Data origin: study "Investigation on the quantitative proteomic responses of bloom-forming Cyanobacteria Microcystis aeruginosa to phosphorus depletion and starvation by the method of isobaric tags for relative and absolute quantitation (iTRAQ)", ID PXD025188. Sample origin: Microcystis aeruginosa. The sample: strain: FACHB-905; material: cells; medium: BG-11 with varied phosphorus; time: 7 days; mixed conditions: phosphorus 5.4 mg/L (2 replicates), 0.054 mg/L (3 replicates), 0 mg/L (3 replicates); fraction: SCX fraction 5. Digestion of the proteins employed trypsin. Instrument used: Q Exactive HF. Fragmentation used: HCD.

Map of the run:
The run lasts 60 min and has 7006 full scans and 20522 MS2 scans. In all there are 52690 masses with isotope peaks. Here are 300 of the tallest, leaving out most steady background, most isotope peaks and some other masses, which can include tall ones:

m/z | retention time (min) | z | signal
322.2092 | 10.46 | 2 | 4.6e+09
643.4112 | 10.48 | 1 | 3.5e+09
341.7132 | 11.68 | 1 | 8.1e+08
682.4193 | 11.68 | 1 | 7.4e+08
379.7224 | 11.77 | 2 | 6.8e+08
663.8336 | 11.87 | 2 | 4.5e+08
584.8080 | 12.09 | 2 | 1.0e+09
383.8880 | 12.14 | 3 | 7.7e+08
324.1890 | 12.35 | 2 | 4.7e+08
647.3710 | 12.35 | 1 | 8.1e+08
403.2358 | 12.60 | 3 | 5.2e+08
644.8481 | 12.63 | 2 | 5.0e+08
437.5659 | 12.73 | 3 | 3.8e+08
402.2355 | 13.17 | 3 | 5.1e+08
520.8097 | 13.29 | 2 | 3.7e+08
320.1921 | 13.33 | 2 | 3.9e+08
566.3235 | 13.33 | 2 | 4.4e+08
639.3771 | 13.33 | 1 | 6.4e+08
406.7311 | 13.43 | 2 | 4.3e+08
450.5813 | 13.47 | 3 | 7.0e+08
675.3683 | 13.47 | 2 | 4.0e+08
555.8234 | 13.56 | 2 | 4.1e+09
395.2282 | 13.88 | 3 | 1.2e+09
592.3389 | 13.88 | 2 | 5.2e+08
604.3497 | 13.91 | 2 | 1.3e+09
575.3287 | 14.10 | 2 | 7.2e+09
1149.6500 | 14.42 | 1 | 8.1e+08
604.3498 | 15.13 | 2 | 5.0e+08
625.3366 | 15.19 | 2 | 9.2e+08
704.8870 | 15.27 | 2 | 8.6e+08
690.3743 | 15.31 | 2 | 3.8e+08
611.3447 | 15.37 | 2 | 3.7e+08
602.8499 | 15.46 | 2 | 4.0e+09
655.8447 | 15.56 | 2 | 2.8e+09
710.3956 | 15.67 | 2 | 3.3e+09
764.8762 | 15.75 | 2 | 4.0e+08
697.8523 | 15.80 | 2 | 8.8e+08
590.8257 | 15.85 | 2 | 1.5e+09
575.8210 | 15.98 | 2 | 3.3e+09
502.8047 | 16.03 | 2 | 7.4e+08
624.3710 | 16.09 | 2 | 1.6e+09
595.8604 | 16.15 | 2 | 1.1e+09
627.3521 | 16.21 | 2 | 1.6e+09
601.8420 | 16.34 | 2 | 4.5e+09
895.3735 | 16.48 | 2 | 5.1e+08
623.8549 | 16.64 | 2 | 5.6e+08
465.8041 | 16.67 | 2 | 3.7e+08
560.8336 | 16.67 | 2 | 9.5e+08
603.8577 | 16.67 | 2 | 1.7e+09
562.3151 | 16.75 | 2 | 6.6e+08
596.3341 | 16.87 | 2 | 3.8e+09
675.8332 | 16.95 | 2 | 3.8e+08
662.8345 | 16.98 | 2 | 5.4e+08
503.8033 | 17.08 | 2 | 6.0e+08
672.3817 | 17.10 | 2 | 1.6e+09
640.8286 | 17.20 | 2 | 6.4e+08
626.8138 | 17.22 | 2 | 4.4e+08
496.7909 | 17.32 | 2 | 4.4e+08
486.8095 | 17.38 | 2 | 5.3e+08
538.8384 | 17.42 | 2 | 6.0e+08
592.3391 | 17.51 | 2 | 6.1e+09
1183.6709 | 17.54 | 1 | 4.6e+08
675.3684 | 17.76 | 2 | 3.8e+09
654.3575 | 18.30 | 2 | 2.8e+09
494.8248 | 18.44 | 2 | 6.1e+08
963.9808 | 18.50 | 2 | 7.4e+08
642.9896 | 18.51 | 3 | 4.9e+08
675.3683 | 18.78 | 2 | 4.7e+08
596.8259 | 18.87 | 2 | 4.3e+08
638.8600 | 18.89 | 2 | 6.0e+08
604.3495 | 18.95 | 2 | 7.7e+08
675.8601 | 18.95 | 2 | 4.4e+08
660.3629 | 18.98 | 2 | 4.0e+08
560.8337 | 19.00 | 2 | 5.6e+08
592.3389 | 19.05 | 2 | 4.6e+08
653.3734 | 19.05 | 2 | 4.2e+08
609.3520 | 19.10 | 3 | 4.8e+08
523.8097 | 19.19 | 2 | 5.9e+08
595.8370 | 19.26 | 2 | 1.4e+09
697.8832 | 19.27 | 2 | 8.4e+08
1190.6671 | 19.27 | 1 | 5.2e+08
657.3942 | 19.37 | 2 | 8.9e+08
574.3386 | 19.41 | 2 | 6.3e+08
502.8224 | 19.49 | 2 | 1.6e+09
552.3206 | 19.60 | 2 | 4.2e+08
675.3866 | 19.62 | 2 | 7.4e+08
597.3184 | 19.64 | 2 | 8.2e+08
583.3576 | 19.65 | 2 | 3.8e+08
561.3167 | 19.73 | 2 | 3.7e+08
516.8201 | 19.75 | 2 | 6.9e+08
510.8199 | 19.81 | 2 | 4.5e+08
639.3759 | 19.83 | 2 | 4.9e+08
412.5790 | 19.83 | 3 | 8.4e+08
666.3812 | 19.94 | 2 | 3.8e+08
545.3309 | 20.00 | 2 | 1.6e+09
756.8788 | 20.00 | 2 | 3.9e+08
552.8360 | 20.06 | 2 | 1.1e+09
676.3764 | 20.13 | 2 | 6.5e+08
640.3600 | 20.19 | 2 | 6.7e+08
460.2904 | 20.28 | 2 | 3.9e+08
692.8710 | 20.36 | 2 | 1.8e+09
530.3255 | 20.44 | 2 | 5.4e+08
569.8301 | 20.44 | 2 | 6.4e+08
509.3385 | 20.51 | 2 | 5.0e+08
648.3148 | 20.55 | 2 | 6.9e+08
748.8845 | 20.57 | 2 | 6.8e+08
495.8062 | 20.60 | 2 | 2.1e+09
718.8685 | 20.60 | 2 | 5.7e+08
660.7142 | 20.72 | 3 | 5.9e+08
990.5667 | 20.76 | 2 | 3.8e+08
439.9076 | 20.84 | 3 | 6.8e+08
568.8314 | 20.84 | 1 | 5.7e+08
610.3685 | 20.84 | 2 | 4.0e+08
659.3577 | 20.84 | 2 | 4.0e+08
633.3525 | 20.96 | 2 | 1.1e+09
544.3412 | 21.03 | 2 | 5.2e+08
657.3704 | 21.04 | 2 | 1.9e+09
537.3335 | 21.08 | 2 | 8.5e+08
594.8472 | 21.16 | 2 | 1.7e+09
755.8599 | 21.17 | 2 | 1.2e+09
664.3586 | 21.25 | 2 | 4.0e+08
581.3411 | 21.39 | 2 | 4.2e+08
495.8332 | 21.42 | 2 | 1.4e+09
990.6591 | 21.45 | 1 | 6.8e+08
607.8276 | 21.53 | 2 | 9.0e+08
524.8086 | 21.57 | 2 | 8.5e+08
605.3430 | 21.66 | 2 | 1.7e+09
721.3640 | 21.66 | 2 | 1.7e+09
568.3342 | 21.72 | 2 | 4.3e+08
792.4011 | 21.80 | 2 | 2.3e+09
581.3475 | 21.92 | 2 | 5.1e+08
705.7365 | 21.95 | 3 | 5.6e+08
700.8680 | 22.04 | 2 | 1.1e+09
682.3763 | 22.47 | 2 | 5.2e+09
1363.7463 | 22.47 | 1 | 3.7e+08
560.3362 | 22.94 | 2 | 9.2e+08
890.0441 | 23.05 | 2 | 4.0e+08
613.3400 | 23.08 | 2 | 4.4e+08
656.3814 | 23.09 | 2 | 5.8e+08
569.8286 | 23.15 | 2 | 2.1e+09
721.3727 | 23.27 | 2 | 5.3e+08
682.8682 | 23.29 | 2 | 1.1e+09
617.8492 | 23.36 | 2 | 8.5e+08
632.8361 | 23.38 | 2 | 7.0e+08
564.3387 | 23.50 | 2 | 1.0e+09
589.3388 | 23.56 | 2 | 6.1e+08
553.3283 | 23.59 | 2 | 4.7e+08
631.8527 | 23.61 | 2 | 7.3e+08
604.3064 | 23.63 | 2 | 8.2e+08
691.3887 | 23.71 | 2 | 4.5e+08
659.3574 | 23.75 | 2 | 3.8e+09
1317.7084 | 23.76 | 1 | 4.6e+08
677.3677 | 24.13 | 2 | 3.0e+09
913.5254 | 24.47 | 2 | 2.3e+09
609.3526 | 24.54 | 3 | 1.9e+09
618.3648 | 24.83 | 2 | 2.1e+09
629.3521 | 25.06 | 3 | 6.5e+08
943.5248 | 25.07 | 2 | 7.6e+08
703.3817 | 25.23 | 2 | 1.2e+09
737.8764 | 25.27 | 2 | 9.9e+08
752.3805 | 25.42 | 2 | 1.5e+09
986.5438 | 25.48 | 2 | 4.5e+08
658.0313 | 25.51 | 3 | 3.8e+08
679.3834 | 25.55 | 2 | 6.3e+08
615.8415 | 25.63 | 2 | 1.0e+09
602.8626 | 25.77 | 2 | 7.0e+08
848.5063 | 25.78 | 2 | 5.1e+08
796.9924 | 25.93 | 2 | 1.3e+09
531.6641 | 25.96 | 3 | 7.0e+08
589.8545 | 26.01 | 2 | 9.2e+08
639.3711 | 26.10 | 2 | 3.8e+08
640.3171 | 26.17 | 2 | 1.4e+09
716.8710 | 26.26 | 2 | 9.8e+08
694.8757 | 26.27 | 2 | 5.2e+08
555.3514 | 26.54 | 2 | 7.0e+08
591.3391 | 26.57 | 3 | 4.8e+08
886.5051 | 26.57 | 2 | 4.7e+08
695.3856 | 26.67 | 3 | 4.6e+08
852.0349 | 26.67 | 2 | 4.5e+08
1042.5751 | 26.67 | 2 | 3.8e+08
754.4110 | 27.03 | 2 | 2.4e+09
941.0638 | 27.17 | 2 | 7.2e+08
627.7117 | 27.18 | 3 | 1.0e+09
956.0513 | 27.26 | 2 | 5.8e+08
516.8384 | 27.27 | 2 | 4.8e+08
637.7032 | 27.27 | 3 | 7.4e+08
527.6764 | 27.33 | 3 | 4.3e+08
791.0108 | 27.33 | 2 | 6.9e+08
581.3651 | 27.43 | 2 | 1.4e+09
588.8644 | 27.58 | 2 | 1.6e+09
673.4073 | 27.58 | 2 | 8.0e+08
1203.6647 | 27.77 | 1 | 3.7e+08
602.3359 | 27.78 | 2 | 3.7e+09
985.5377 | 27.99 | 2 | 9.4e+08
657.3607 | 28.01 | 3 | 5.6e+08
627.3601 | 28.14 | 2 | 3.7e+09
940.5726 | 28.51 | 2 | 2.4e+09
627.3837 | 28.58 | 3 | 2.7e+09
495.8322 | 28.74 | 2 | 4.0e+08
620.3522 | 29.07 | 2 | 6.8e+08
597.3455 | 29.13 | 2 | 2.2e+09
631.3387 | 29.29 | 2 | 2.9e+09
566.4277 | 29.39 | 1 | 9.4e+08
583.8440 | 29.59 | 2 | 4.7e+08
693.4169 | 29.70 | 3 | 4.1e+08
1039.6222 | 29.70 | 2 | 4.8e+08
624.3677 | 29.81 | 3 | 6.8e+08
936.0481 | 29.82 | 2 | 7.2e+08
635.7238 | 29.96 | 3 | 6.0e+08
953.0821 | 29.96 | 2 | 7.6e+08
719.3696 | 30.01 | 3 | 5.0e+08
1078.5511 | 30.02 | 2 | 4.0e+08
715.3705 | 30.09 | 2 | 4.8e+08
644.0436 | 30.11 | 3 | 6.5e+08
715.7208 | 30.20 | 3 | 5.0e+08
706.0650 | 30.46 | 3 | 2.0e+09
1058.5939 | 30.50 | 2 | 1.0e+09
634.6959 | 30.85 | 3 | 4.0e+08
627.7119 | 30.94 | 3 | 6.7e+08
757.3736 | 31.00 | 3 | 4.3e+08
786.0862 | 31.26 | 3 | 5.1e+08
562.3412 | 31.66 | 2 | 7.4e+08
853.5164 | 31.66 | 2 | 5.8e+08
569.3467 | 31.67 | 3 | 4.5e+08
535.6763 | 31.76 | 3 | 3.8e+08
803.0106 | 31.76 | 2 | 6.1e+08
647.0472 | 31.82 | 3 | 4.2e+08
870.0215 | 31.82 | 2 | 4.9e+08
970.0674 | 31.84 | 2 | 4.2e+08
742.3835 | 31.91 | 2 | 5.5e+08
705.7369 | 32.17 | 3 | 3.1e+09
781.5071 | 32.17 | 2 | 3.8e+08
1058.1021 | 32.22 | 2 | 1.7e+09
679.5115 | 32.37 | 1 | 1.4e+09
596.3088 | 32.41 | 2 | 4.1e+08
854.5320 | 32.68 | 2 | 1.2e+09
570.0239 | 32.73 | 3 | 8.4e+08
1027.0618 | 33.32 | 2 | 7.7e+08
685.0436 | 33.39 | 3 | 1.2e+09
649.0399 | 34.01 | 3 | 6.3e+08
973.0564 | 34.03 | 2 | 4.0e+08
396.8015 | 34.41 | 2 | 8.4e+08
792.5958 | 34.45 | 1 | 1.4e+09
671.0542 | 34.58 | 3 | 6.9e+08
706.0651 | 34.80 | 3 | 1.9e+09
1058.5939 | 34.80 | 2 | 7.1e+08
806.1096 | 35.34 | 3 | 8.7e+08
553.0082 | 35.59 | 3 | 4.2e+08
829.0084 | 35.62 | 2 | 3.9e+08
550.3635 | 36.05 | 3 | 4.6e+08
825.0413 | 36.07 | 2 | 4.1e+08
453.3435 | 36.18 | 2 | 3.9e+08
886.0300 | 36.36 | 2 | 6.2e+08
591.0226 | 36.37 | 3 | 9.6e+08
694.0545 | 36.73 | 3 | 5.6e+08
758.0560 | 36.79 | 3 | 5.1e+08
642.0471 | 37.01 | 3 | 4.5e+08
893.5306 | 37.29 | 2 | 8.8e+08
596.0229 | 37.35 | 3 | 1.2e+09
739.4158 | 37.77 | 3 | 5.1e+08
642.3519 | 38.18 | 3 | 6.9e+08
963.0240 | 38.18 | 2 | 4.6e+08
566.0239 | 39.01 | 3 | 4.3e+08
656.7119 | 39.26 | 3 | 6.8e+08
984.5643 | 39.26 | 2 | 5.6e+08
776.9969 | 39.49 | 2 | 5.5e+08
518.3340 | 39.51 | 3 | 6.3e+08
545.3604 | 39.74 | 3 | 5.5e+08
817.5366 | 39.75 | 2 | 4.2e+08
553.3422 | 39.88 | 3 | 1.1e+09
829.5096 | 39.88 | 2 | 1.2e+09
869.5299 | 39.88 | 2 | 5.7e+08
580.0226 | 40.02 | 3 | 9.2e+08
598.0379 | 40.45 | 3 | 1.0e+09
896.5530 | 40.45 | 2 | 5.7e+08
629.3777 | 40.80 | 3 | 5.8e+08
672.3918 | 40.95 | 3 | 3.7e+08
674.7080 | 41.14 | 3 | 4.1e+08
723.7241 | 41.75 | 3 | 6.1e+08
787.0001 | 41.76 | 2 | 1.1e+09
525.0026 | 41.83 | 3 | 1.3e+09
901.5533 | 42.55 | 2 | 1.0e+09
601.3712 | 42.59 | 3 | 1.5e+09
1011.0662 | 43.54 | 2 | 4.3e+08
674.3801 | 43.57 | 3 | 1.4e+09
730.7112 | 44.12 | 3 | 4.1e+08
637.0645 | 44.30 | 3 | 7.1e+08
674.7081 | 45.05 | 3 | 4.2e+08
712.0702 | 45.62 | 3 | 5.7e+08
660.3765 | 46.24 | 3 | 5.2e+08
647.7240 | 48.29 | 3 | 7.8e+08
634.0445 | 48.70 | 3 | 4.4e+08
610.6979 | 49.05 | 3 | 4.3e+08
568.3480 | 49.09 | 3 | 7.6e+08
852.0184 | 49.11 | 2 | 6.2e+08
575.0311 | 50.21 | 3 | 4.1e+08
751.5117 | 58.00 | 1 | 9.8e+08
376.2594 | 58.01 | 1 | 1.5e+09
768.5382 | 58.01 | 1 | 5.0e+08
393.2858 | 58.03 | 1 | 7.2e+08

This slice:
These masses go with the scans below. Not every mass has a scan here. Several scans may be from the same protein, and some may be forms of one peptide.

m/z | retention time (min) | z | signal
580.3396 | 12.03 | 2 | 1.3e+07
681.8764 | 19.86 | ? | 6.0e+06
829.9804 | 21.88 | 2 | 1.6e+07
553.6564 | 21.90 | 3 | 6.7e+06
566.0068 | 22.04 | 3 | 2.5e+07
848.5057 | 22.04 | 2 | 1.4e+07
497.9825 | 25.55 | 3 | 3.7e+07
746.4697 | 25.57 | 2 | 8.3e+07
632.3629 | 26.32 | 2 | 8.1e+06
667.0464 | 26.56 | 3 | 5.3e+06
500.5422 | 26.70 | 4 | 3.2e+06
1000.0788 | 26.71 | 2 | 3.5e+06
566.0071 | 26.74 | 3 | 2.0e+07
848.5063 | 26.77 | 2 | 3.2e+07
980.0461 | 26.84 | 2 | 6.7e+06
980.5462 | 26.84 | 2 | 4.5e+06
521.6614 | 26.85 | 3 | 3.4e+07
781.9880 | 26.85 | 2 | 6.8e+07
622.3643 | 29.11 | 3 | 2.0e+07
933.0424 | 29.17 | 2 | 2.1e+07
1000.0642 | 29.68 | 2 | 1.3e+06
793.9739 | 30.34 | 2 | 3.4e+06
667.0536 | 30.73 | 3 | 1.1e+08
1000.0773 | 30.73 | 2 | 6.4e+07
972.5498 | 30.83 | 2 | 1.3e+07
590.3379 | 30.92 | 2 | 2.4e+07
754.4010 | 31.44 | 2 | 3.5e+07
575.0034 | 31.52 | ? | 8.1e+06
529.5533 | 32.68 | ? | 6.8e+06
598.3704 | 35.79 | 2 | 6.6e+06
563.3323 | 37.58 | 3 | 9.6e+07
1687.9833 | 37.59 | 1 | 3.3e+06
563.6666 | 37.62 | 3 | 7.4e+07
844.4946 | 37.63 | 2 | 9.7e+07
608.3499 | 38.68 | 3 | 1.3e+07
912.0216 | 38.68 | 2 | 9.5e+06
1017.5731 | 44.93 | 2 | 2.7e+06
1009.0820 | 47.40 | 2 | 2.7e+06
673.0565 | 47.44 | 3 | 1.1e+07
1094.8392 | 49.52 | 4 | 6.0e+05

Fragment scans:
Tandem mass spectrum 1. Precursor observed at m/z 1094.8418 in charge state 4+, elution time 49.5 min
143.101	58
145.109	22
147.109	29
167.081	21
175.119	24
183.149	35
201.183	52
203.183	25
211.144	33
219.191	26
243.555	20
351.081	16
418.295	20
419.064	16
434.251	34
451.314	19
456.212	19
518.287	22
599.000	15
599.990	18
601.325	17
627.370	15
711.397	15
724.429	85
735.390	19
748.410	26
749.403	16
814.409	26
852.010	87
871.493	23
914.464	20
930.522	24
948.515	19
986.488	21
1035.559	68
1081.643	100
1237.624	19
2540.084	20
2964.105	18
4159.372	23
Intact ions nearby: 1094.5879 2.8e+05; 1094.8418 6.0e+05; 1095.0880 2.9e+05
Ions assigned: no ion series assigned
ID: no peptide assigned

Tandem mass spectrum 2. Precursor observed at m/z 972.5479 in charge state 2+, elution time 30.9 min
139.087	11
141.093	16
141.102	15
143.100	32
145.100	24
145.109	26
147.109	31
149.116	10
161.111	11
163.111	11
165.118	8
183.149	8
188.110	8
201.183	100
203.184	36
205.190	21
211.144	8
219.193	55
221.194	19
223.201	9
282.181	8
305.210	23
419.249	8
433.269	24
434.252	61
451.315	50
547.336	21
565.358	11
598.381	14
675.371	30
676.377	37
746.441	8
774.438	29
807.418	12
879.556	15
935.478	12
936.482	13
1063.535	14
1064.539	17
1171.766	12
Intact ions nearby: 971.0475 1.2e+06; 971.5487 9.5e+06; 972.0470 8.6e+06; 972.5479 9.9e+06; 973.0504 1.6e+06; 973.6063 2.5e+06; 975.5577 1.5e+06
Ions assigned:
mz,ion
451.32,y1 +K[iTRAQ8plex]
598.38,y2 +F
879.56,y5 +PLA
434.25,b1 +[iTRAQ8plex]-E
547.34,b2 +L
676.38,b3 +E
807.42,b4 +M
935.48,b5 +Q
1063.54,b6 +Q
282.18,internal PLA
305.21,tag ion
936.48,b5 M+1
1064.54,b6 M+1
ID: [iTRAQ8plex]-ELEMQQPLAFK[iTRAQ8plex] via the M+2 peak (almost certain, 99%)

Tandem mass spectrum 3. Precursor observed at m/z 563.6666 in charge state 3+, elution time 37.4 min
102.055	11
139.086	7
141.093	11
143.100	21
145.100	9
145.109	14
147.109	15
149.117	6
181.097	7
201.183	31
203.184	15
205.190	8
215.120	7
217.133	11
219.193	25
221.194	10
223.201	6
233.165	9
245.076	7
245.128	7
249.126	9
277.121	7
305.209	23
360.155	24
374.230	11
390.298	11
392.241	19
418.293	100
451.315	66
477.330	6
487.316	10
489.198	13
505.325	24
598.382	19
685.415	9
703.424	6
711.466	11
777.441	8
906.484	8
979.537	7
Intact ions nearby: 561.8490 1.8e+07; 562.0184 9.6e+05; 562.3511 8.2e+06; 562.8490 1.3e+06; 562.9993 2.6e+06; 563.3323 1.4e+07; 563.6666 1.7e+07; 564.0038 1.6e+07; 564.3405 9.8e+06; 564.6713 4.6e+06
Ions assigned:
mz,ion
451.32,y1 +K[iTRAQ8plex]
711.47,y3 +FL
418.29,b1 +[iTRAQ8plex]-I
777.44,b4 +PFD
906.48,b5 +E
390.30,a1
360.16,internal PFD
489.20,internal PFDE
102.06,immonium E
305.21,tag ion
ID: [iTRAQ8plex]-IPFDEAFLK[iTRAQ8plex] via the M+1 peak (almost certain, 98%)

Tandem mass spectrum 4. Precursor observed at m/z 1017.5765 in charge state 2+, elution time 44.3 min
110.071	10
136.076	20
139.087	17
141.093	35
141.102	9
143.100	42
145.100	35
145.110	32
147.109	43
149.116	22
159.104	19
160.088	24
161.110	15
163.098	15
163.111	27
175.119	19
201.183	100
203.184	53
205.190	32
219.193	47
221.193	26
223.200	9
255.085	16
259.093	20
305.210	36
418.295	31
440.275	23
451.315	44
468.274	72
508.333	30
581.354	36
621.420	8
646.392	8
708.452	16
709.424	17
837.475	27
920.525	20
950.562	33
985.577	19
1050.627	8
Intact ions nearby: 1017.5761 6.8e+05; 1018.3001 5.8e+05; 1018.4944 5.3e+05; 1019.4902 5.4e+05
Ions assigned:
mz,ion
451.32,y1 +K[iTRAQ8plex]
508.33,y2 +G
621.42,y3 +L
708.45,y4 +S
468.27,b1 +[iTRAQ8plex]-Y
581.35,b2 +L
709.42,b3 +Q
837.48,b4 +Q
950.56,b5 +L
920.53,y6-CH4SO
440.28,a1
136.08,immonium Y
305.21,tag ion
ID: [iTRAQ8plex]-YLQQLVM[Oxidation]ESLGK[iTRAQ8plex] via the M+1 peak (almost certain, 99%)

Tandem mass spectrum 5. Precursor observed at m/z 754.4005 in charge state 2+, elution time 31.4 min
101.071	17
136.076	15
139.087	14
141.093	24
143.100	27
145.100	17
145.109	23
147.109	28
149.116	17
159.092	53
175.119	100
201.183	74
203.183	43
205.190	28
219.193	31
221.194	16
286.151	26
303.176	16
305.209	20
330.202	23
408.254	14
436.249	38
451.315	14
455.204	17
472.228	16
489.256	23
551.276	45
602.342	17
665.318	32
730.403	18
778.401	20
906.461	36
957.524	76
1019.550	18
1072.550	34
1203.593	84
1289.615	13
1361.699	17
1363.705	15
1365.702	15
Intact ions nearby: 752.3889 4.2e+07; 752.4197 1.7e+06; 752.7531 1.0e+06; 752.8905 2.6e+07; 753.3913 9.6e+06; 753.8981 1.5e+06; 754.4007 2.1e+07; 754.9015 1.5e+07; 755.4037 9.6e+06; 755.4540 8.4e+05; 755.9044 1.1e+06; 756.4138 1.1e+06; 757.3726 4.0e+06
Ions assigned:
mz,ion
175.12,y1 +R
303.18,y2 +Q
489.26,y3 +W
602.34,y4 +L
730.40,y5 +Q
957.52,y7 +NL
1072.55,y8 +D
436.25,b1 +[iTRAQ8plex]-M
551.28,b2 +D
665.32,b3 +N
778.40,b4 +L
906.46,b5 +Q
1019.55,b6 +L
286.15,y2-NH3
472.23,y3-NH3
408.25,a1
101.07,immonium Q
159.09,immonium W
ID: [iTRAQ8plex]-MDNLQLWQR (almost certain, 99%)

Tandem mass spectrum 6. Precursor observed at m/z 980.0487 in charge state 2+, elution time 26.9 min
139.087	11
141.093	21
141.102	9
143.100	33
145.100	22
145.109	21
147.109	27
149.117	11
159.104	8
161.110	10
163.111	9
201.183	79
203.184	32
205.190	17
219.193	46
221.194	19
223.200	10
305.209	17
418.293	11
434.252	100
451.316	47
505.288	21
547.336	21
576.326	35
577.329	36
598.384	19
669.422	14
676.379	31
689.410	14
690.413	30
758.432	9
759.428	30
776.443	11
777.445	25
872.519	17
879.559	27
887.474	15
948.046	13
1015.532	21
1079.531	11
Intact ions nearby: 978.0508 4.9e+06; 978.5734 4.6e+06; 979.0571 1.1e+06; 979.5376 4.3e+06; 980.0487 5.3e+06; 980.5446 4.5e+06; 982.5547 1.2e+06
Ions assigned:
mz,ion
451.32,y1 +K[iTRAQ8plex]
598.38,y2 +F
669.42,y3 +A
879.56,y5 +PL
434.25,b1 +[iTRAQ8plex]-E
547.34,b2 +L
676.38,b3 +E
1079.53,b6 +M[Oxidation]QQ
887.47,b5-CH4SO
1015.53,b6-CH4SO
305.21,tag ion
ID: [iTRAQ8plex]-ELEM[Oxidation]QQPLAFK[iTRAQ8plex] via the M+1 peak (almost certain, 99%)

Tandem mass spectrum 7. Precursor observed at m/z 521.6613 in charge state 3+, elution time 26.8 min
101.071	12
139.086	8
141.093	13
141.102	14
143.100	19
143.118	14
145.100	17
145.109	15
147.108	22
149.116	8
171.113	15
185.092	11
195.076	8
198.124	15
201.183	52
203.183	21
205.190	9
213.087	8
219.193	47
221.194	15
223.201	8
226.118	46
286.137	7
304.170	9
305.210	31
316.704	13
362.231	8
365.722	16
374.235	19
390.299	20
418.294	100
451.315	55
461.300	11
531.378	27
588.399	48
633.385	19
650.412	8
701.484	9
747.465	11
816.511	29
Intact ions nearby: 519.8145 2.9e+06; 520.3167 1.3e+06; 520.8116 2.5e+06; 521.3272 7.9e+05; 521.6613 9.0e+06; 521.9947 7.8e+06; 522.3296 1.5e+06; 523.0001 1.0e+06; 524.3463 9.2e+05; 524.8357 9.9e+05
Ions assigned:
mz,ion
451.32,y1 +K[iTRAQ8plex]
650.41,y3 +QA
747.47,y4 +P
374.24,y4^2
418.29,b1 +[iTRAQ8plex]-L
531.38,b2 +I
588.40,b3 +G
701.48,b4 +I
816.51,b5 +D
633.39,y3-NH3
365.72,y4-NH3^2
390.30,a1
143.12,internal IG-CO
171.11,internal IG
185.09,internal DP-CO
198.12,internal PQ-CO
213.09,internal DP
226.12,internal PQ
286.14,internal GID
101.07,immonium Q
305.21,tag ion
ID: [iTRAQ8plex]-LIGIDPQAK[iTRAQ8plex] (almost certain, 99%)

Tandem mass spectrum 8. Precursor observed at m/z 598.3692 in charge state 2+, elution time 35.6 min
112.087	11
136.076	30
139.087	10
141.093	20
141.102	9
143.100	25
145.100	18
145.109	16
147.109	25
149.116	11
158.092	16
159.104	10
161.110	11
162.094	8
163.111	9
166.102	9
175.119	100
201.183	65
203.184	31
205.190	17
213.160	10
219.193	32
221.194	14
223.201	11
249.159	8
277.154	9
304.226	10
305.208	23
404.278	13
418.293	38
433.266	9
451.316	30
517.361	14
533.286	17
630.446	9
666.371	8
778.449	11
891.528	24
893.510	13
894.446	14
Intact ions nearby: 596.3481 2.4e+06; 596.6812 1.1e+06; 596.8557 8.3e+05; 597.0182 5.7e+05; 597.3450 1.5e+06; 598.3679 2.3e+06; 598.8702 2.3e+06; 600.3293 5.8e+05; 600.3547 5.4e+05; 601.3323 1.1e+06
Ions assigned:
mz,ion
175.12,y1 +R
778.45,y6
418.29,b1 +[iTRAQ8plex]-L
517.36,b2 +V
630.45,b3 +L
158.09,y1-NH3
112.09,immonium R-NH3
136.08,immonium Y
305.21,tag ion
ID: [iTRAQ8plex]-LVLYLDR (highly likely, 95%)

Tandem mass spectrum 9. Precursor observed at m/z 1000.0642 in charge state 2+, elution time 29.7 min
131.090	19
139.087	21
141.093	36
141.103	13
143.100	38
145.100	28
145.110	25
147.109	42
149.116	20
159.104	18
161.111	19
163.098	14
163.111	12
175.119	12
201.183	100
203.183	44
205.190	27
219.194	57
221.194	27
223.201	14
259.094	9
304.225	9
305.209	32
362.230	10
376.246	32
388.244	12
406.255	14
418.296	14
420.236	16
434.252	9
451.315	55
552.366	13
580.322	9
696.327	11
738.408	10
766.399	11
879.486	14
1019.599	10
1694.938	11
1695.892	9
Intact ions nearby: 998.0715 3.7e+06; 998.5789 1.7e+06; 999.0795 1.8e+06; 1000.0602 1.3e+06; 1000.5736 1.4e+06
Ions assigned:
mz,ion
451.32,y1 +K[iTRAQ8plex]
552.37,y2 +T
1019.60,y7
406.26,b1 +[iTRAQ8plex]-T
580.32,b3 +SS
766.40,b4 +W
879.49,b5 +L
738.41,a4
305.21,tag ion
ID: [iTRAQ8plex]-TSSWLTGPAIETK[iTRAQ8plex] (highly likely, 90%)

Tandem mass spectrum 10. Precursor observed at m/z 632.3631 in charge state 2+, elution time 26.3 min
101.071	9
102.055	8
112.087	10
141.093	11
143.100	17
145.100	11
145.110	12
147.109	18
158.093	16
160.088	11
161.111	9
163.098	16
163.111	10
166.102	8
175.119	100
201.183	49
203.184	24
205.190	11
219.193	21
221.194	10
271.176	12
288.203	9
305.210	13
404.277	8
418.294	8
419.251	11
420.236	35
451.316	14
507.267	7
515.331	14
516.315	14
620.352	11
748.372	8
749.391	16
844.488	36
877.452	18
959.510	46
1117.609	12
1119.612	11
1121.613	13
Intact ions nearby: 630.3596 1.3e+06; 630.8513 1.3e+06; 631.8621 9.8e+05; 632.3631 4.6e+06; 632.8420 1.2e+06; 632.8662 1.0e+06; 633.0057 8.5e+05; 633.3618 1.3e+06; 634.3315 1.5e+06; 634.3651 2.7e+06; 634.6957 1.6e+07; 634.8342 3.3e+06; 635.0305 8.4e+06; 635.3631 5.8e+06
Ions assigned:
mz,ion
175.12,y1 +R
288.20,y2 +L
515.33,y4 +QV
844.49,y7 +SLE
420.24,b1 +[iTRAQ8plex]-D
507.27,b2 +S
620.35,b3 +L
749.39,b4 +E
877.45,b5 +Q
158.09,y1-NH3
271.18,y2-NH3
959.51,b6-NH3
101.07,immonium Q
102.06,immonium E
112.09,immonium R-NH3
305.21,tag ion
ID: [iTRAQ8plex]-DSLEQVLR (almost certain, 99%)

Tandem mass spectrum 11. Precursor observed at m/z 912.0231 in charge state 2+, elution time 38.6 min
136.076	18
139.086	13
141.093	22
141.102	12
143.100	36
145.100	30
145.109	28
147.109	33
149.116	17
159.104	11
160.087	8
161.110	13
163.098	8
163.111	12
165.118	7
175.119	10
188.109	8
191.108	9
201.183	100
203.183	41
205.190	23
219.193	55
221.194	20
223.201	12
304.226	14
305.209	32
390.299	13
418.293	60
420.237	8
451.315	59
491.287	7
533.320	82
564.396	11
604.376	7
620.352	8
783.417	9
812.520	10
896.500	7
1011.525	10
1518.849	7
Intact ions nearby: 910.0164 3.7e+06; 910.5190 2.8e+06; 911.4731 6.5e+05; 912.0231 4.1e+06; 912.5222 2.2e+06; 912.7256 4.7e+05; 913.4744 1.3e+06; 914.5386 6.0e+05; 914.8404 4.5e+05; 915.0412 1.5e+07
Ions assigned:
mz,ion
451.32,y1 +K[iTRAQ8plex]
564.40,y2 +L
812.52,y4 +TF
418.29,b1 +[iTRAQ8plex]-L
533.32,b2 +N[Deamidated]
620.35,b3 +S
783.42,b4 +Y
896.50,b5 +I
1011.53,b6 +D
390.30,a1
136.08,immonium Y
305.21,tag ion
ID: [iTRAQ8plex]-LN[Deamidated]SYIDTFLK[iTRAQ8plex] (almost certain, 99%)

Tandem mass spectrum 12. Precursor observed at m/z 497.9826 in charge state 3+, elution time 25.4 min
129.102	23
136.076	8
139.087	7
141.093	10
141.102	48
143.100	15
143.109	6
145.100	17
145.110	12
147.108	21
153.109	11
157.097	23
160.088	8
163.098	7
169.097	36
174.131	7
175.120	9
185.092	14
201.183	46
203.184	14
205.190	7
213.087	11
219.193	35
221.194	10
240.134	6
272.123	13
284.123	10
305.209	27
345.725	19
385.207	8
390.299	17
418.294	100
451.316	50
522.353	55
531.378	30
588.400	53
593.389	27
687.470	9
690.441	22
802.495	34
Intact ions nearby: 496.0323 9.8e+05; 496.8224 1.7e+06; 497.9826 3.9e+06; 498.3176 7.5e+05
Ions assigned:
mz,ion
451.32,y1 +K[iTRAQ8plex]
522.35,y2 +A
593.39,y3 +A
690.44,y4 +P
345.73,y4^2
418.29,b1 +[iTRAQ8plex]-L
531.38,b2 +I
588.40,b3 +G
687.47,b4 +V
802.50,b5 +D
390.30,a1
129.10,internal GV-CO
141.10,internal PA-CO
157.10,internal GV
169.10,internal PA
185.09,internal DP-CO
213.09,internal DP
240.13,internal PAA
272.12,internal GVD
284.12,internal DPA
385.21,internal IGVD
305.21,tag ion
ID: [iTRAQ8plex]-LIGVDPAAK[iTRAQ8plex] (almost certain, 99%)

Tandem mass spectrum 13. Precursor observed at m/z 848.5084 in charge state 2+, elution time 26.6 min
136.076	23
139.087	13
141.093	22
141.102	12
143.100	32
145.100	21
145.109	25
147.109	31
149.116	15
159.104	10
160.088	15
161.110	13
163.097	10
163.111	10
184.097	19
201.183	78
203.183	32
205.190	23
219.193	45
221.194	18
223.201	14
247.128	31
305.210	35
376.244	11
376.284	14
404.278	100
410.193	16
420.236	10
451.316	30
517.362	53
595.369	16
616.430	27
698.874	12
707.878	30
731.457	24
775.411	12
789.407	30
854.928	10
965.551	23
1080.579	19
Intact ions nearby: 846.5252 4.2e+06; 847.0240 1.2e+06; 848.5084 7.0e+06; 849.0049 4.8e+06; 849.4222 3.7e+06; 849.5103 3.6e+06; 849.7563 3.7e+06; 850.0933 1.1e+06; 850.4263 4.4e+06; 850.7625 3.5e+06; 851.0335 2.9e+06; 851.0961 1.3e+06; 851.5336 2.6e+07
Ions assigned:
mz,ion
451.32,y1 +K[iTRAQ8plex]
595.37,y3 +GS
965.55,y7
1080.58,y8 +N[Deamidated]
404.28,b1 +[iTRAQ8plex]-V
517.36,b2 +L
616.43,b3 +V
731.46,b4 +N[Deamidated]
376.28,a1
305.21,tag ion
ID: [iTRAQ8plex]-VLVN[Deamidated]GAELGSK[iTRAQ8plex] (almost certain, 99%)

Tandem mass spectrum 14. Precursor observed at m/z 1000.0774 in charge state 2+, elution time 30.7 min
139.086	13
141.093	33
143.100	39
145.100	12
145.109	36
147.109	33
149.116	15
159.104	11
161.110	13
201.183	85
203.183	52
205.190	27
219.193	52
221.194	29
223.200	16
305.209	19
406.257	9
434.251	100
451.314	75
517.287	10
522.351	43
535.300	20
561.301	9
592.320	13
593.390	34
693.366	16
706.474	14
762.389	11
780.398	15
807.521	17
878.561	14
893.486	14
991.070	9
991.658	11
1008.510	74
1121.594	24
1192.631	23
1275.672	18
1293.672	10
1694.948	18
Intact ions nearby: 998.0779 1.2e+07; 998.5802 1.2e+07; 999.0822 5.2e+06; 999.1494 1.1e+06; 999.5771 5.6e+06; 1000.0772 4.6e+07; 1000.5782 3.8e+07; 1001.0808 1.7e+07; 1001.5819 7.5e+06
Ions assigned:
mz,ion
451.31,y1 +K[iTRAQ8plex]
522.35,y2 +A
593.39,y3 +A
706.47,y4 +L
807.52,y5 +T
878.56,y6 +A
434.25,b1 +[iTRAQ8plex]-E
535.30,b2 +T
592.32,b3 +G
693.37,b4 +T
780.40,b5 +S
893.49,b6 +L
1008.51,b7 +D
1121.59,b8 +L
1192.63,b9 +A
1293.67,b10 +T
517.29,b2-H2O
762.39,b5-H2O
1275.67,b10-H2O
406.26,a1
991.07,prec-H2O^2
305.21,tag ion
ID: [iTRAQ8plex]-ETGTSLDLATLAAK[iTRAQ8plex] (almost certain, 99%)

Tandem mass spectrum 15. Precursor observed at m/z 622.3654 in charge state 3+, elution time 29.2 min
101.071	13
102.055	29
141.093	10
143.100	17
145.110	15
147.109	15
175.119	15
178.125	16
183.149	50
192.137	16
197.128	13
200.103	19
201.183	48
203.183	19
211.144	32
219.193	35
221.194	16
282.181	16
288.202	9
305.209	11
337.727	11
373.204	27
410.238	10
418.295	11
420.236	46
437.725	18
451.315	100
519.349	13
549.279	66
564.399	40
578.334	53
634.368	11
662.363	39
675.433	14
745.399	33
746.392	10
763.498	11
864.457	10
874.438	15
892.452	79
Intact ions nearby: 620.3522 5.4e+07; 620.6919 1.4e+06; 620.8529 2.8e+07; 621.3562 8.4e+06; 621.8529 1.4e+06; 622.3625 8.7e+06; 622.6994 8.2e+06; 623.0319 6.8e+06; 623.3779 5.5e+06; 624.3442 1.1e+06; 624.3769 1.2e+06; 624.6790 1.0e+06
Ions assigned:
mz,ion
451.32,y1 +K[iTRAQ8plex]
564.40,y2 +I
763.50,y4 +AQ
420.24,b1 +[iTRAQ8plex]-D
549.28,b2 +E
662.36,b3 +I
892.45,b5 +TE
675.43,y3-NH3
745.40,b4-H2O
874.44,b5-H2O
634.37,a3
864.46,a5
183.15,internal PI-CO
200.10,internal AQ
211.14,internal PI
282.18,internal PIA
410.24,internal PIAQ
101.07,immonium Q
102.06,immonium E
305.21,tag ion
ID: [iTRAQ8plex]-DEITEPIAQIK[iTRAQ8plex] (almost certain, 99%)

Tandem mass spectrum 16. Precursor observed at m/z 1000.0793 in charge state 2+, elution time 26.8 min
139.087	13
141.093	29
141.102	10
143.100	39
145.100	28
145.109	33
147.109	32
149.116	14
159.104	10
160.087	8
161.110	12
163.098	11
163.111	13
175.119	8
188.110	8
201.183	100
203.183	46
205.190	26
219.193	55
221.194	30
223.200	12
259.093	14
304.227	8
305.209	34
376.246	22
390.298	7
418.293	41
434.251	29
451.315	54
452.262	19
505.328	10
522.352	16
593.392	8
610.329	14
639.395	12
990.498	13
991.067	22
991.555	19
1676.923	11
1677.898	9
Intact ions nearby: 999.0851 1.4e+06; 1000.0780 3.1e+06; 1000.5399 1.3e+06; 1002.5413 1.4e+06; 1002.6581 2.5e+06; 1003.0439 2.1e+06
The same precursor as scan 14, but 4 min earlier. The peaks in common include scan 14's b1, y1, y2 and y3.
Ions assigned:
mz,ion
451.32,y1 +K[iTRAQ8plex]
522.35,y2 +A
593.39,y3 +A
434.25,b1 +[iTRAQ8plex]-E
505.33,y2-NH3
990.50,b7-H2O
991.07,prec-H2O^2
991.56,prec-NH3^2
ID: [iTRAQ8plex]-ETGTSLDLATLAAK[iTRAQ8plex] (highly likely, 90%)

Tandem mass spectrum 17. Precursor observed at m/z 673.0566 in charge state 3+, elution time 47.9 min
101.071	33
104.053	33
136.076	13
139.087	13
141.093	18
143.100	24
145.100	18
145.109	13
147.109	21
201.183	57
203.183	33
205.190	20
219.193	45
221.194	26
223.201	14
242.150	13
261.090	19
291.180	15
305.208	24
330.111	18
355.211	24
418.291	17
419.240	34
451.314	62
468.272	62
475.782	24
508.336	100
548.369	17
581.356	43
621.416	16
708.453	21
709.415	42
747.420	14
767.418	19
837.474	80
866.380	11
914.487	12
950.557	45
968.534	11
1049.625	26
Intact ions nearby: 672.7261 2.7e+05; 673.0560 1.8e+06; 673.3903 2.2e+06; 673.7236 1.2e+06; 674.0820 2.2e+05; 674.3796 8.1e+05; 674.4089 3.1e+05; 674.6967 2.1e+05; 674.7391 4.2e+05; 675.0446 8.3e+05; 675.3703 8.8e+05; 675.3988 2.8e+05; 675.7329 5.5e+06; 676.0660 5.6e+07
Ions assigned:
mz,ion
451.31,y1 +K[iTRAQ8plex]
508.34,y2 +G
621.42,y3 +L
708.45,y4 +S
968.53,y6 +ME
468.27,b1 +[iTRAQ8plex]-Y
581.36,b2 +L
709.42,b3 +Q
837.47,b4 +Q
950.56,b5 +L
1049.63,b6 +V
242.15,internal LQ
261.09,internal ME
101.07,immonium Q
104.05,immonium M
136.08,immonium Y
305.21,tag ion
ID: [iTRAQ8plex]-YLQQLVMESLGK[iTRAQ8plex] (almost certain, 99%)

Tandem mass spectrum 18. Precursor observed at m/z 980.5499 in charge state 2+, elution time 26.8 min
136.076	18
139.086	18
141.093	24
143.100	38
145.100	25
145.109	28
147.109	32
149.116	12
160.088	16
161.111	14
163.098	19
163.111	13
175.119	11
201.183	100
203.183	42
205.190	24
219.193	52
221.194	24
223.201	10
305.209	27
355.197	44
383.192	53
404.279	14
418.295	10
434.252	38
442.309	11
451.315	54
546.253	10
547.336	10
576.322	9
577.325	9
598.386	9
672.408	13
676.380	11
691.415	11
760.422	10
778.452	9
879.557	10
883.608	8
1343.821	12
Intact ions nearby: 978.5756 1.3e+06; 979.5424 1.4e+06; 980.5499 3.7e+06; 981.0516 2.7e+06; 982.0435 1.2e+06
Ions assigned:
mz,ion
451.32,y1 +K[iTRAQ8plex]
598.39,y2 +F
879.56,y5 +PLA
434.25,b1 +[iTRAQ8plex]-E
547.34,b2 +L
676.38,b3 +E
305.21,tag ion
ID: [iTRAQ8plex]-ELEM[Oxidation]QQPLAFK[iTRAQ8plex] via the M+2 peak (more likely than not, 80%)

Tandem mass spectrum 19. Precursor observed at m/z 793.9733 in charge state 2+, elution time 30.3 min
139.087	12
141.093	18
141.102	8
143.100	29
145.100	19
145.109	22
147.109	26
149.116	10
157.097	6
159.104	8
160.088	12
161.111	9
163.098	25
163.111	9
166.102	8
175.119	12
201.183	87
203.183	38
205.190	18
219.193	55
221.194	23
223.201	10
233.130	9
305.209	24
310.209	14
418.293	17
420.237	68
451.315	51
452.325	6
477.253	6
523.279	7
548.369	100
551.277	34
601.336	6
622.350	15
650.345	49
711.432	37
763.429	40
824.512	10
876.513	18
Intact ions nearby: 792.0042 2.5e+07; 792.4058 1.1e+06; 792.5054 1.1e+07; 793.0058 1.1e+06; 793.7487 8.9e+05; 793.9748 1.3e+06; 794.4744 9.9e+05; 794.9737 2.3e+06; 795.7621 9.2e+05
Ions assigned:
mz,ion
451.32,y1 +K[iTRAQ8plex]
711.43,y3 +PY
824.51,y4 +L
420.24,b1 +[iTRAQ8plex]-D
551.28,b2 +M
650.35,b3 +V
763.43,b4 +I
876.51,b5 +L
523.28,a2
622.35,a3
305.21,tag ion
ID: [iTRAQ8plex]-DMVILPYK[iTRAQ8plex] (almost certain, 99%)

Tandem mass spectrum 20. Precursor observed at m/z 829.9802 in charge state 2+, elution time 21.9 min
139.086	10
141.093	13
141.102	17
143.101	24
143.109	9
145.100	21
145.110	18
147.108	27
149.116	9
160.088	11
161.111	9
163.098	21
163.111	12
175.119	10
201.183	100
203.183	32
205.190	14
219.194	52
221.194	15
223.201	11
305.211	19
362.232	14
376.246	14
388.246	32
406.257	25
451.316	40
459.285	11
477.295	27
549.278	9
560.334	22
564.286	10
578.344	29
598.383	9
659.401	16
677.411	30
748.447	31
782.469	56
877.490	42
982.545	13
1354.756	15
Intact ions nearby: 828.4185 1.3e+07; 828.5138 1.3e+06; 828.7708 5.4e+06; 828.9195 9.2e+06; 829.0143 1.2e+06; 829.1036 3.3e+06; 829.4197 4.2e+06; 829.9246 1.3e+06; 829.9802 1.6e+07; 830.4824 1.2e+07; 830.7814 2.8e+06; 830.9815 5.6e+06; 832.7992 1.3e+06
Ions assigned:
mz,ion
451.32,y1 +K[iTRAQ8plex]
598.38,y2 +F
782.47,y4 +PS
982.55,y6 +AE
406.26,b1 +[iTRAQ8plex]-T
477.30,b2 +A
578.34,b3 +T
677.41,b4 +V
748.45,b5 +A
877.49,b6 +E
459.29,b2-H2O
560.33,b3-H2O
659.40,b4-H2O
305.21,tag ion
ID: [iTRAQ8plex]-TATVAEPSFK[iTRAQ8plex] (almost certain, 99%)

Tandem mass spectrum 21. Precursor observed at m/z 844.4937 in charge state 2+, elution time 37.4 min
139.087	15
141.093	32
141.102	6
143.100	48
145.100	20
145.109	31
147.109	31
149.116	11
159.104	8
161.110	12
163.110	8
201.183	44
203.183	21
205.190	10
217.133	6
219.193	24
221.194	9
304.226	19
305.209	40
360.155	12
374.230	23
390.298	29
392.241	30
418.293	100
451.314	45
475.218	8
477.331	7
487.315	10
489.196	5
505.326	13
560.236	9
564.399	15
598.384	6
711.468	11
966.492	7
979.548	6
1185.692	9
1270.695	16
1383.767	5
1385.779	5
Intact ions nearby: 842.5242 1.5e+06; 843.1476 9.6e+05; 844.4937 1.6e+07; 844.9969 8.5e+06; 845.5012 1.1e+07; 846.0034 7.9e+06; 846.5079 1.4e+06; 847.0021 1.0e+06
Ions assigned:
mz,ion
451.31,y1 +K[iTRAQ8plex]
564.40,y2 +L
711.47,y3 +F
1270.70,y8
418.29,b1 +[iTRAQ8plex]-I
390.30,a1
360.16,internal PFD
489.20,internal PFDE
560.24,internal PFDEA
305.21,tag ion
ID: [iTRAQ8plex]-IPFDEAFLK[iTRAQ8plex] (almost certain, 98%)

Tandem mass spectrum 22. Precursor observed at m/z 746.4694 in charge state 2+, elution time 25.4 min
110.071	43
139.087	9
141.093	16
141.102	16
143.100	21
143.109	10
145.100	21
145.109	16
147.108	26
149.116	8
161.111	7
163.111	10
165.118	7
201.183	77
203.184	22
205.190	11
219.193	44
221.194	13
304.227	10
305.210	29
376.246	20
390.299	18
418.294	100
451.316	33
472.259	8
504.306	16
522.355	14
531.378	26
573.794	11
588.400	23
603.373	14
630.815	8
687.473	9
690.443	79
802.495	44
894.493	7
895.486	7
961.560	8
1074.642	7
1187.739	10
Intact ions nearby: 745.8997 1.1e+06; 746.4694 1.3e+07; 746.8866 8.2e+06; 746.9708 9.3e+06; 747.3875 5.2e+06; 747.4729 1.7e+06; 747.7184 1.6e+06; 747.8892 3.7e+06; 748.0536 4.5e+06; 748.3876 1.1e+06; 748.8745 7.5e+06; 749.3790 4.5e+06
The same neutral mass as scan 12, at another charge and at about the same time. The peaks in common include scan 12's b1, b2, b3, b4, b5, y1, y2 and y4.
Ions assigned:
mz,ion
451.32,y1 +K[iTRAQ8plex]
522.36,y2 +A
690.44,y4 +PA
961.56,y7 +GVD
1074.64,y8 +I
418.29,b1 +[iTRAQ8plex]-L
531.38,b2 +I
588.40,b3 +G
687.47,b4 +V
802.50,b5 +D
390.30,a1
305.21,tag ion
ID: [iTRAQ8plex]-LIGVDPAAK[iTRAQ8plex] (almost certain, 99%)

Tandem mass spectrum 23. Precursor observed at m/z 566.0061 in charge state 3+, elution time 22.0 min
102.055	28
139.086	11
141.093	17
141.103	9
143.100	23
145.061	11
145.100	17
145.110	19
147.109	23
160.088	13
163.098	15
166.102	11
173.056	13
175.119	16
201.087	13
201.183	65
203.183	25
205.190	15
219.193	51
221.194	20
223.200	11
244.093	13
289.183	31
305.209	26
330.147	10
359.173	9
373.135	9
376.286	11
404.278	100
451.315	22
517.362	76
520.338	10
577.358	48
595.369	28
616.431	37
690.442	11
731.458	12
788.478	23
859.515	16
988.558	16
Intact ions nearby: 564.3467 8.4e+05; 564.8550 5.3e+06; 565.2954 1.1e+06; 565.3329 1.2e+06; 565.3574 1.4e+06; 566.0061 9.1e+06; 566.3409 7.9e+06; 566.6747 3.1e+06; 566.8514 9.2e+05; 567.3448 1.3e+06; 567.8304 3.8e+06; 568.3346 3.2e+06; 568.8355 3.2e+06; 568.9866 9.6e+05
The same neutral mass as scan 13, in a different charge state, but 5 min earlier. The peaks in common include that scan's b1, b2, b3, b4, y1 and y3.
Ions assigned:
mz,ion
451.32,y1 +K[iTRAQ8plex]
595.37,y3 +GS
404.28,b1 +[iTRAQ8plex]-V
517.36,b2 +L
616.43,b3 +V
731.46,b4 +N[Deamidated]
788.48,b5 +G
859.52,b6 +A
988.56,b7 +E
520.34,y2-H2O
577.36,y3-H2O
289.18,y3-H2O^2
690.44,y4-H2O
376.29,a1
145.06,internal GS
173.06,internal N[Deamidated]G
201.09,internal AE
244.09,internal N[Deamidated]GA
373.14,internal N[Deamidated]GAE
102.06,immonium E
305.21,tag ion
ID: [iTRAQ8plex]-VLVN[Deamidated]GAELGSK[iTRAQ8plex] (almost certain, 99%)

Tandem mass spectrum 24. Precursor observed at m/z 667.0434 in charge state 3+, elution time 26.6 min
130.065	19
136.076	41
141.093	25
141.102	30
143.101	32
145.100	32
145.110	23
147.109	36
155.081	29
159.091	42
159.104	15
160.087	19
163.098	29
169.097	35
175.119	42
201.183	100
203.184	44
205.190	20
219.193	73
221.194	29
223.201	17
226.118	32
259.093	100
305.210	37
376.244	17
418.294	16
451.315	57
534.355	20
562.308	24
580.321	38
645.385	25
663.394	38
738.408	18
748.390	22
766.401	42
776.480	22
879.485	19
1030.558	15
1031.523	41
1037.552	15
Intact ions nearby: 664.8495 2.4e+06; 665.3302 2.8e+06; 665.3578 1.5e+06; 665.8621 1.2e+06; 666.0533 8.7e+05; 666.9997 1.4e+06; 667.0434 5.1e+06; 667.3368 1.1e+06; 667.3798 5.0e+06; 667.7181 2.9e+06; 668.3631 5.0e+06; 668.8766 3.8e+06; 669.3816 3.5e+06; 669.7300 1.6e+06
The same neutral mass as scan 9, in a different charge state, but 3 min earlier. Recurring here: that scan's b3, b4, b5 and y1.
Ions assigned:
mz,ion
451.32,y1 +K[iTRAQ8plex]
580.32,b3 +[iTRAQ8plex]-TSS
766.40,b4 +W
879.49,b5 +L
1037.55,b7 +TG
534.36,y2-H2O
663.39,y3-H2O
776.48,y4-H2O
562.31,b3-H2O
748.39,b4-H2O
738.41,a4
226.12,internal GPA
159.09,immonium W
305.21,tag ion
ID: [iTRAQ8plex]-TSSWLTGPAIETK[iTRAQ8plex] (highly likely, 90%)

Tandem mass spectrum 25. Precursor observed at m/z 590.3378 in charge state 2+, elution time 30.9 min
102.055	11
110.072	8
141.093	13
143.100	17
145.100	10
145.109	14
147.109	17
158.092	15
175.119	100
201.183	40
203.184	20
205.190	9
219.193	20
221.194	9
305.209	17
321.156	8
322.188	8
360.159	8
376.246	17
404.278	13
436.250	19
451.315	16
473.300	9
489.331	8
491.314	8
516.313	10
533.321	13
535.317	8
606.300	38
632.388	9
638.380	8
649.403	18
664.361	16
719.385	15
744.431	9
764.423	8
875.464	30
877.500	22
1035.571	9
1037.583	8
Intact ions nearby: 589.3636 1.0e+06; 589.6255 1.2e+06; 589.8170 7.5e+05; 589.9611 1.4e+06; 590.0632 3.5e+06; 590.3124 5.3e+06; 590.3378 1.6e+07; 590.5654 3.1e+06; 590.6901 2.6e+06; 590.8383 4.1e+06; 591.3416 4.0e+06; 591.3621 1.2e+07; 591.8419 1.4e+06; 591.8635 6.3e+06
Ions assigned:
mz,ion
175.12,y1 +R
516.31,y4 +ILD
744.43,y6 +VE
436.25,b1 +[iTRAQ8plex]-M
535.32,b2 +V
664.36,b3 +E
158.09,y1-NH3
102.06,immonium E
305.21,tag ion
ID: [iTRAQ8plex]-MVEILDR (highly likely, 95%)

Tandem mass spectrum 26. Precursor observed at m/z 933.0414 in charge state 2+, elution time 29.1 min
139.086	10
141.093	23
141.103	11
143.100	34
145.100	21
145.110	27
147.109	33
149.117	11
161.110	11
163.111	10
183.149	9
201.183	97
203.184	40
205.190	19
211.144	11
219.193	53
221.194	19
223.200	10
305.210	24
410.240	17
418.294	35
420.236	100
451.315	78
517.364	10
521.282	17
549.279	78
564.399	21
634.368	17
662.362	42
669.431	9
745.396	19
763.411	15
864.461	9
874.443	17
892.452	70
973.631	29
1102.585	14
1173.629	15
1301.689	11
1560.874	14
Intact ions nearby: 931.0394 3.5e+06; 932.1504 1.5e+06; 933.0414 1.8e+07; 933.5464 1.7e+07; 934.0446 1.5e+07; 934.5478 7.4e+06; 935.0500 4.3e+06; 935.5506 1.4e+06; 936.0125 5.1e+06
The same neutral mass as scan 15, at another charge and at about the same time. Shared peaks include that scan's b1, b2, b3, b5, y1 and y2.
Ions assigned:
mz,ion
451.32,y1 +K[iTRAQ8plex]
564.40,y2 +I
973.63,y6
420.24,b1 +[iTRAQ8plex]-D
549.28,b2 +E
662.36,b3 +I
763.41,b4 +T
892.45,b5 +E
1102.59,b7 +PI
1173.63,b8 +A
1301.69,b9 +Q
745.40,b4-H2O
874.44,b5-H2O
521.28,a2
634.37,a3
864.46,a5
183.15,internal PI-CO
211.14,internal PI
410.24,internal PIAQ
305.21,tag ion
ID: [iTRAQ8plex]-DEITEPIAQIK[iTRAQ8plex] (almost certain, 99%)

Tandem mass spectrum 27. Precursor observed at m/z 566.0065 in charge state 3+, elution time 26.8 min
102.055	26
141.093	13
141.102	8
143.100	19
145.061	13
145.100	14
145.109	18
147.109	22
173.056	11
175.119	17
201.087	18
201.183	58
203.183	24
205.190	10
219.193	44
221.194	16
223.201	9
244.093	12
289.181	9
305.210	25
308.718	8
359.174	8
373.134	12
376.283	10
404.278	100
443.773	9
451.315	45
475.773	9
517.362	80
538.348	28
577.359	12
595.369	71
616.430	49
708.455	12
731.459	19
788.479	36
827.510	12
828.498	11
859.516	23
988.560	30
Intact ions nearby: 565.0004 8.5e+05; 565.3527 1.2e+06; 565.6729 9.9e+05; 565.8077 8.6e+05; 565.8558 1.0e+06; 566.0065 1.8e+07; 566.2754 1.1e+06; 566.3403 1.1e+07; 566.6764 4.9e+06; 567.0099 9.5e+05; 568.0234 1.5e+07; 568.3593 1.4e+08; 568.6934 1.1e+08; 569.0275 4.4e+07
Same precursor as scan 23, but 5 min later. The peaks in common include that scan's b2, b3, b4, b5, b6, b7, y1 and y3.
Ions assigned:
mz,ion
451.32,y1 +K[iTRAQ8plex]
538.35,y2 +S
595.37,y3 +G
708.46,y4 +L
404.28,b1 +[iTRAQ8plex]-V
517.36,b2 +L
616.43,b3 +V
731.46,b4 +N[Deamidated]
788.48,b5 +G
859.52,b6 +A
988.56,b7 +E
577.36,y3-H2O
289.18,y3-H2O^2
376.28,a1
145.06,internal GS
173.06,internal N[Deamidated]G
201.09,internal AE
244.09,internal N[Deamidated]GA
373.13,internal N[Deamidated]GAE
102.06,immonium E
305.21,tag ion
ID: [iTRAQ8plex]-VLVN[Deamidated]GAELGSK[iTRAQ8plex] (almost certain, 99%)

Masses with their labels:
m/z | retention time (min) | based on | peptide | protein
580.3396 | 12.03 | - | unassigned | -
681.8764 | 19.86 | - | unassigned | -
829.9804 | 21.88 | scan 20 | [iTRAQ8plex]-TATVAEPSFK[iTRAQ8plex] | ccmM
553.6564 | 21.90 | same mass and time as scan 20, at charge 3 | [iTRAQ8plex]-TATVAEPSFK[iTRAQ8plex] | ccmM
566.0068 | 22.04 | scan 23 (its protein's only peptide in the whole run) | [iTRAQ8plex]-VLVN[Deamidated]GAELGSK[iTRAQ8plex] | atpC (rests on one peptide)
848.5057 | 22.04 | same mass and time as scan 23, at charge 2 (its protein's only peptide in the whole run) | [iTRAQ8plex]-VLVN[Deamidated]GAELGSK[iTRAQ8plex] | atpC (rests on one peptide)
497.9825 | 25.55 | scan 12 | [iTRAQ8plex]-LIGVDPAAK[iTRAQ8plex] | ccmM
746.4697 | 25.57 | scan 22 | [iTRAQ8plex]-LIGVDPAAK[iTRAQ8plex] | ccmM
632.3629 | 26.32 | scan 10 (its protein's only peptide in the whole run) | [iTRAQ8plex]-DSLEQVLR | ACP S-malonyltransferase (B0JG65) (rests on one peptide)
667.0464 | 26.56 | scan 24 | [iTRAQ8plex]-TSSWLTGPAIETK[iTRAQ8plex] | ccmM
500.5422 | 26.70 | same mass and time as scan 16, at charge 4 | [iTRAQ8plex]-ETGTSLDLATLAAK[iTRAQ8plex] | pgi
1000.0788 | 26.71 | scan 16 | [iTRAQ8plex]-ETGTSLDLATLAAK[iTRAQ8plex] | pgi
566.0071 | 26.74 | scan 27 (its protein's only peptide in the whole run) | [iTRAQ8plex]-VLVN[Deamidated]GAELGSK[iTRAQ8plex] | atpC (rests on one peptide)
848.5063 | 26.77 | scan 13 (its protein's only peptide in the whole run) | [iTRAQ8plex]-VLVN[Deamidated]GAELGSK[iTRAQ8plex] | atpC (rests on one peptide)
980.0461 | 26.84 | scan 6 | [iTRAQ8plex]-ELEM[Oxidation]QQPLAFK[iTRAQ8plex] via the M+1 peak | lysS
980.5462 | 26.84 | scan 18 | [iTRAQ8plex]-ELEM[Oxidation]QQPLAFK[iTRAQ8plex] via the M+2 peak (uncertain) | lysS, if the peptide is right
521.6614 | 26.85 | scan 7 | [iTRAQ8plex]-LIGIDPQAK[iTRAQ8plex] | ccmM
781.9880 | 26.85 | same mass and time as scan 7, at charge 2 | [iTRAQ8plex]-LIGIDPQAK[iTRAQ8plex] | ccmM
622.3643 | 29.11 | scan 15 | [iTRAQ8plex]-DEITEPIAQIK[iTRAQ8plex] | pgi
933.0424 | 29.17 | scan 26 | [iTRAQ8plex]-DEITEPIAQIK[iTRAQ8plex] | pgi
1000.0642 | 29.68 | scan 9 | [iTRAQ8plex]-TSSWLTGPAIETK[iTRAQ8plex] | ccmM
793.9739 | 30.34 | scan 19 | [iTRAQ8plex]-DMVILPYK[iTRAQ8plex] | pgi
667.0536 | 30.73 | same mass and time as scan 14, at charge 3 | [iTRAQ8plex]-ETGTSLDLATLAAK[iTRAQ8plex] | pgi
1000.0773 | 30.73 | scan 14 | [iTRAQ8plex]-ETGTSLDLATLAAK[iTRAQ8plex] | pgi
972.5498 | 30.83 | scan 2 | [iTRAQ8plex]-ELEMQQPLAFK[iTRAQ8plex] via the M+2 peak | lysS
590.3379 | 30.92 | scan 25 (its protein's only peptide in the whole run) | [iTRAQ8plex]-MVEILDR | Uncharacterized protein (B0JH95) (rests on one peptide)
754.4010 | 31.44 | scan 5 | [iTRAQ8plex]-MDNLQLWQR | pgi
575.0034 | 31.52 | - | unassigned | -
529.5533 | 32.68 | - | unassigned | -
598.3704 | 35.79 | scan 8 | [iTRAQ8plex]-LVLYLDR | lysS
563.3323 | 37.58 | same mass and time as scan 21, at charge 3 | [iTRAQ8plex]-IPFDEAFLK[iTRAQ8plex] | pgi
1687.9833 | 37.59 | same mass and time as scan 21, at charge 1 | [iTRAQ8plex]-IPFDEAFLK[iTRAQ8plex] | pgi
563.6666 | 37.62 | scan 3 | [iTRAQ8plex]-IPFDEAFLK[iTRAQ8plex] via the M+1 peak | pgi
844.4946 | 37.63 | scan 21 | [iTRAQ8plex]-IPFDEAFLK[iTRAQ8plex] | pgi
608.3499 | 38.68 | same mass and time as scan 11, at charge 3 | [iTRAQ8plex]-LN[Deamidated]SYIDTFLK[iTRAQ8plex] | lysS
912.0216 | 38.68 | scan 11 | [iTRAQ8plex]-LN[Deamidated]SYIDTFLK[iTRAQ8plex] | lysS
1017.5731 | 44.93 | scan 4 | [iTRAQ8plex]-YLQQLVM[Oxidation]ESLGK[iTRAQ8plex] via the M+1 peak | pgi
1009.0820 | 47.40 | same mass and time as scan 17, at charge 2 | [iTRAQ8plex]-YLQQLVMESLGK[iTRAQ8plex] | pgi
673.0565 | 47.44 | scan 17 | [iTRAQ8plex]-YLQQLVMESLGK[iTRAQ8plex] | pgi
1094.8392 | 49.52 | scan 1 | unassigned | -

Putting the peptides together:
- Scans 2, 6, 8 and 11: 3 peptides of Lysine--tRNA ligase (lysS, B0JIK2). These scans cover residues 130-139, 428-434 and 478-488 of its 535 residues. Scan 18 may belong here too.
- Scans 3, 4, 5, 14, 15, 16, 17, 19, 21 and 26: 6 peptides of Glucose-6-phosphate isomerase (pgi, B0JVE7). These scans cover residues 1-9, 29-37, 85-95, 295-302, 311-322 and 470-483 of its 524 residues.
- Scans 7, 9, 12, 20, 22 and 24: 4 peptides of Carboxysome assembly protein CcmM (ccmM, B0JVM0). These scans cover residues 288-296, 360-372, 395-403 and 541-550 of its 652 residues.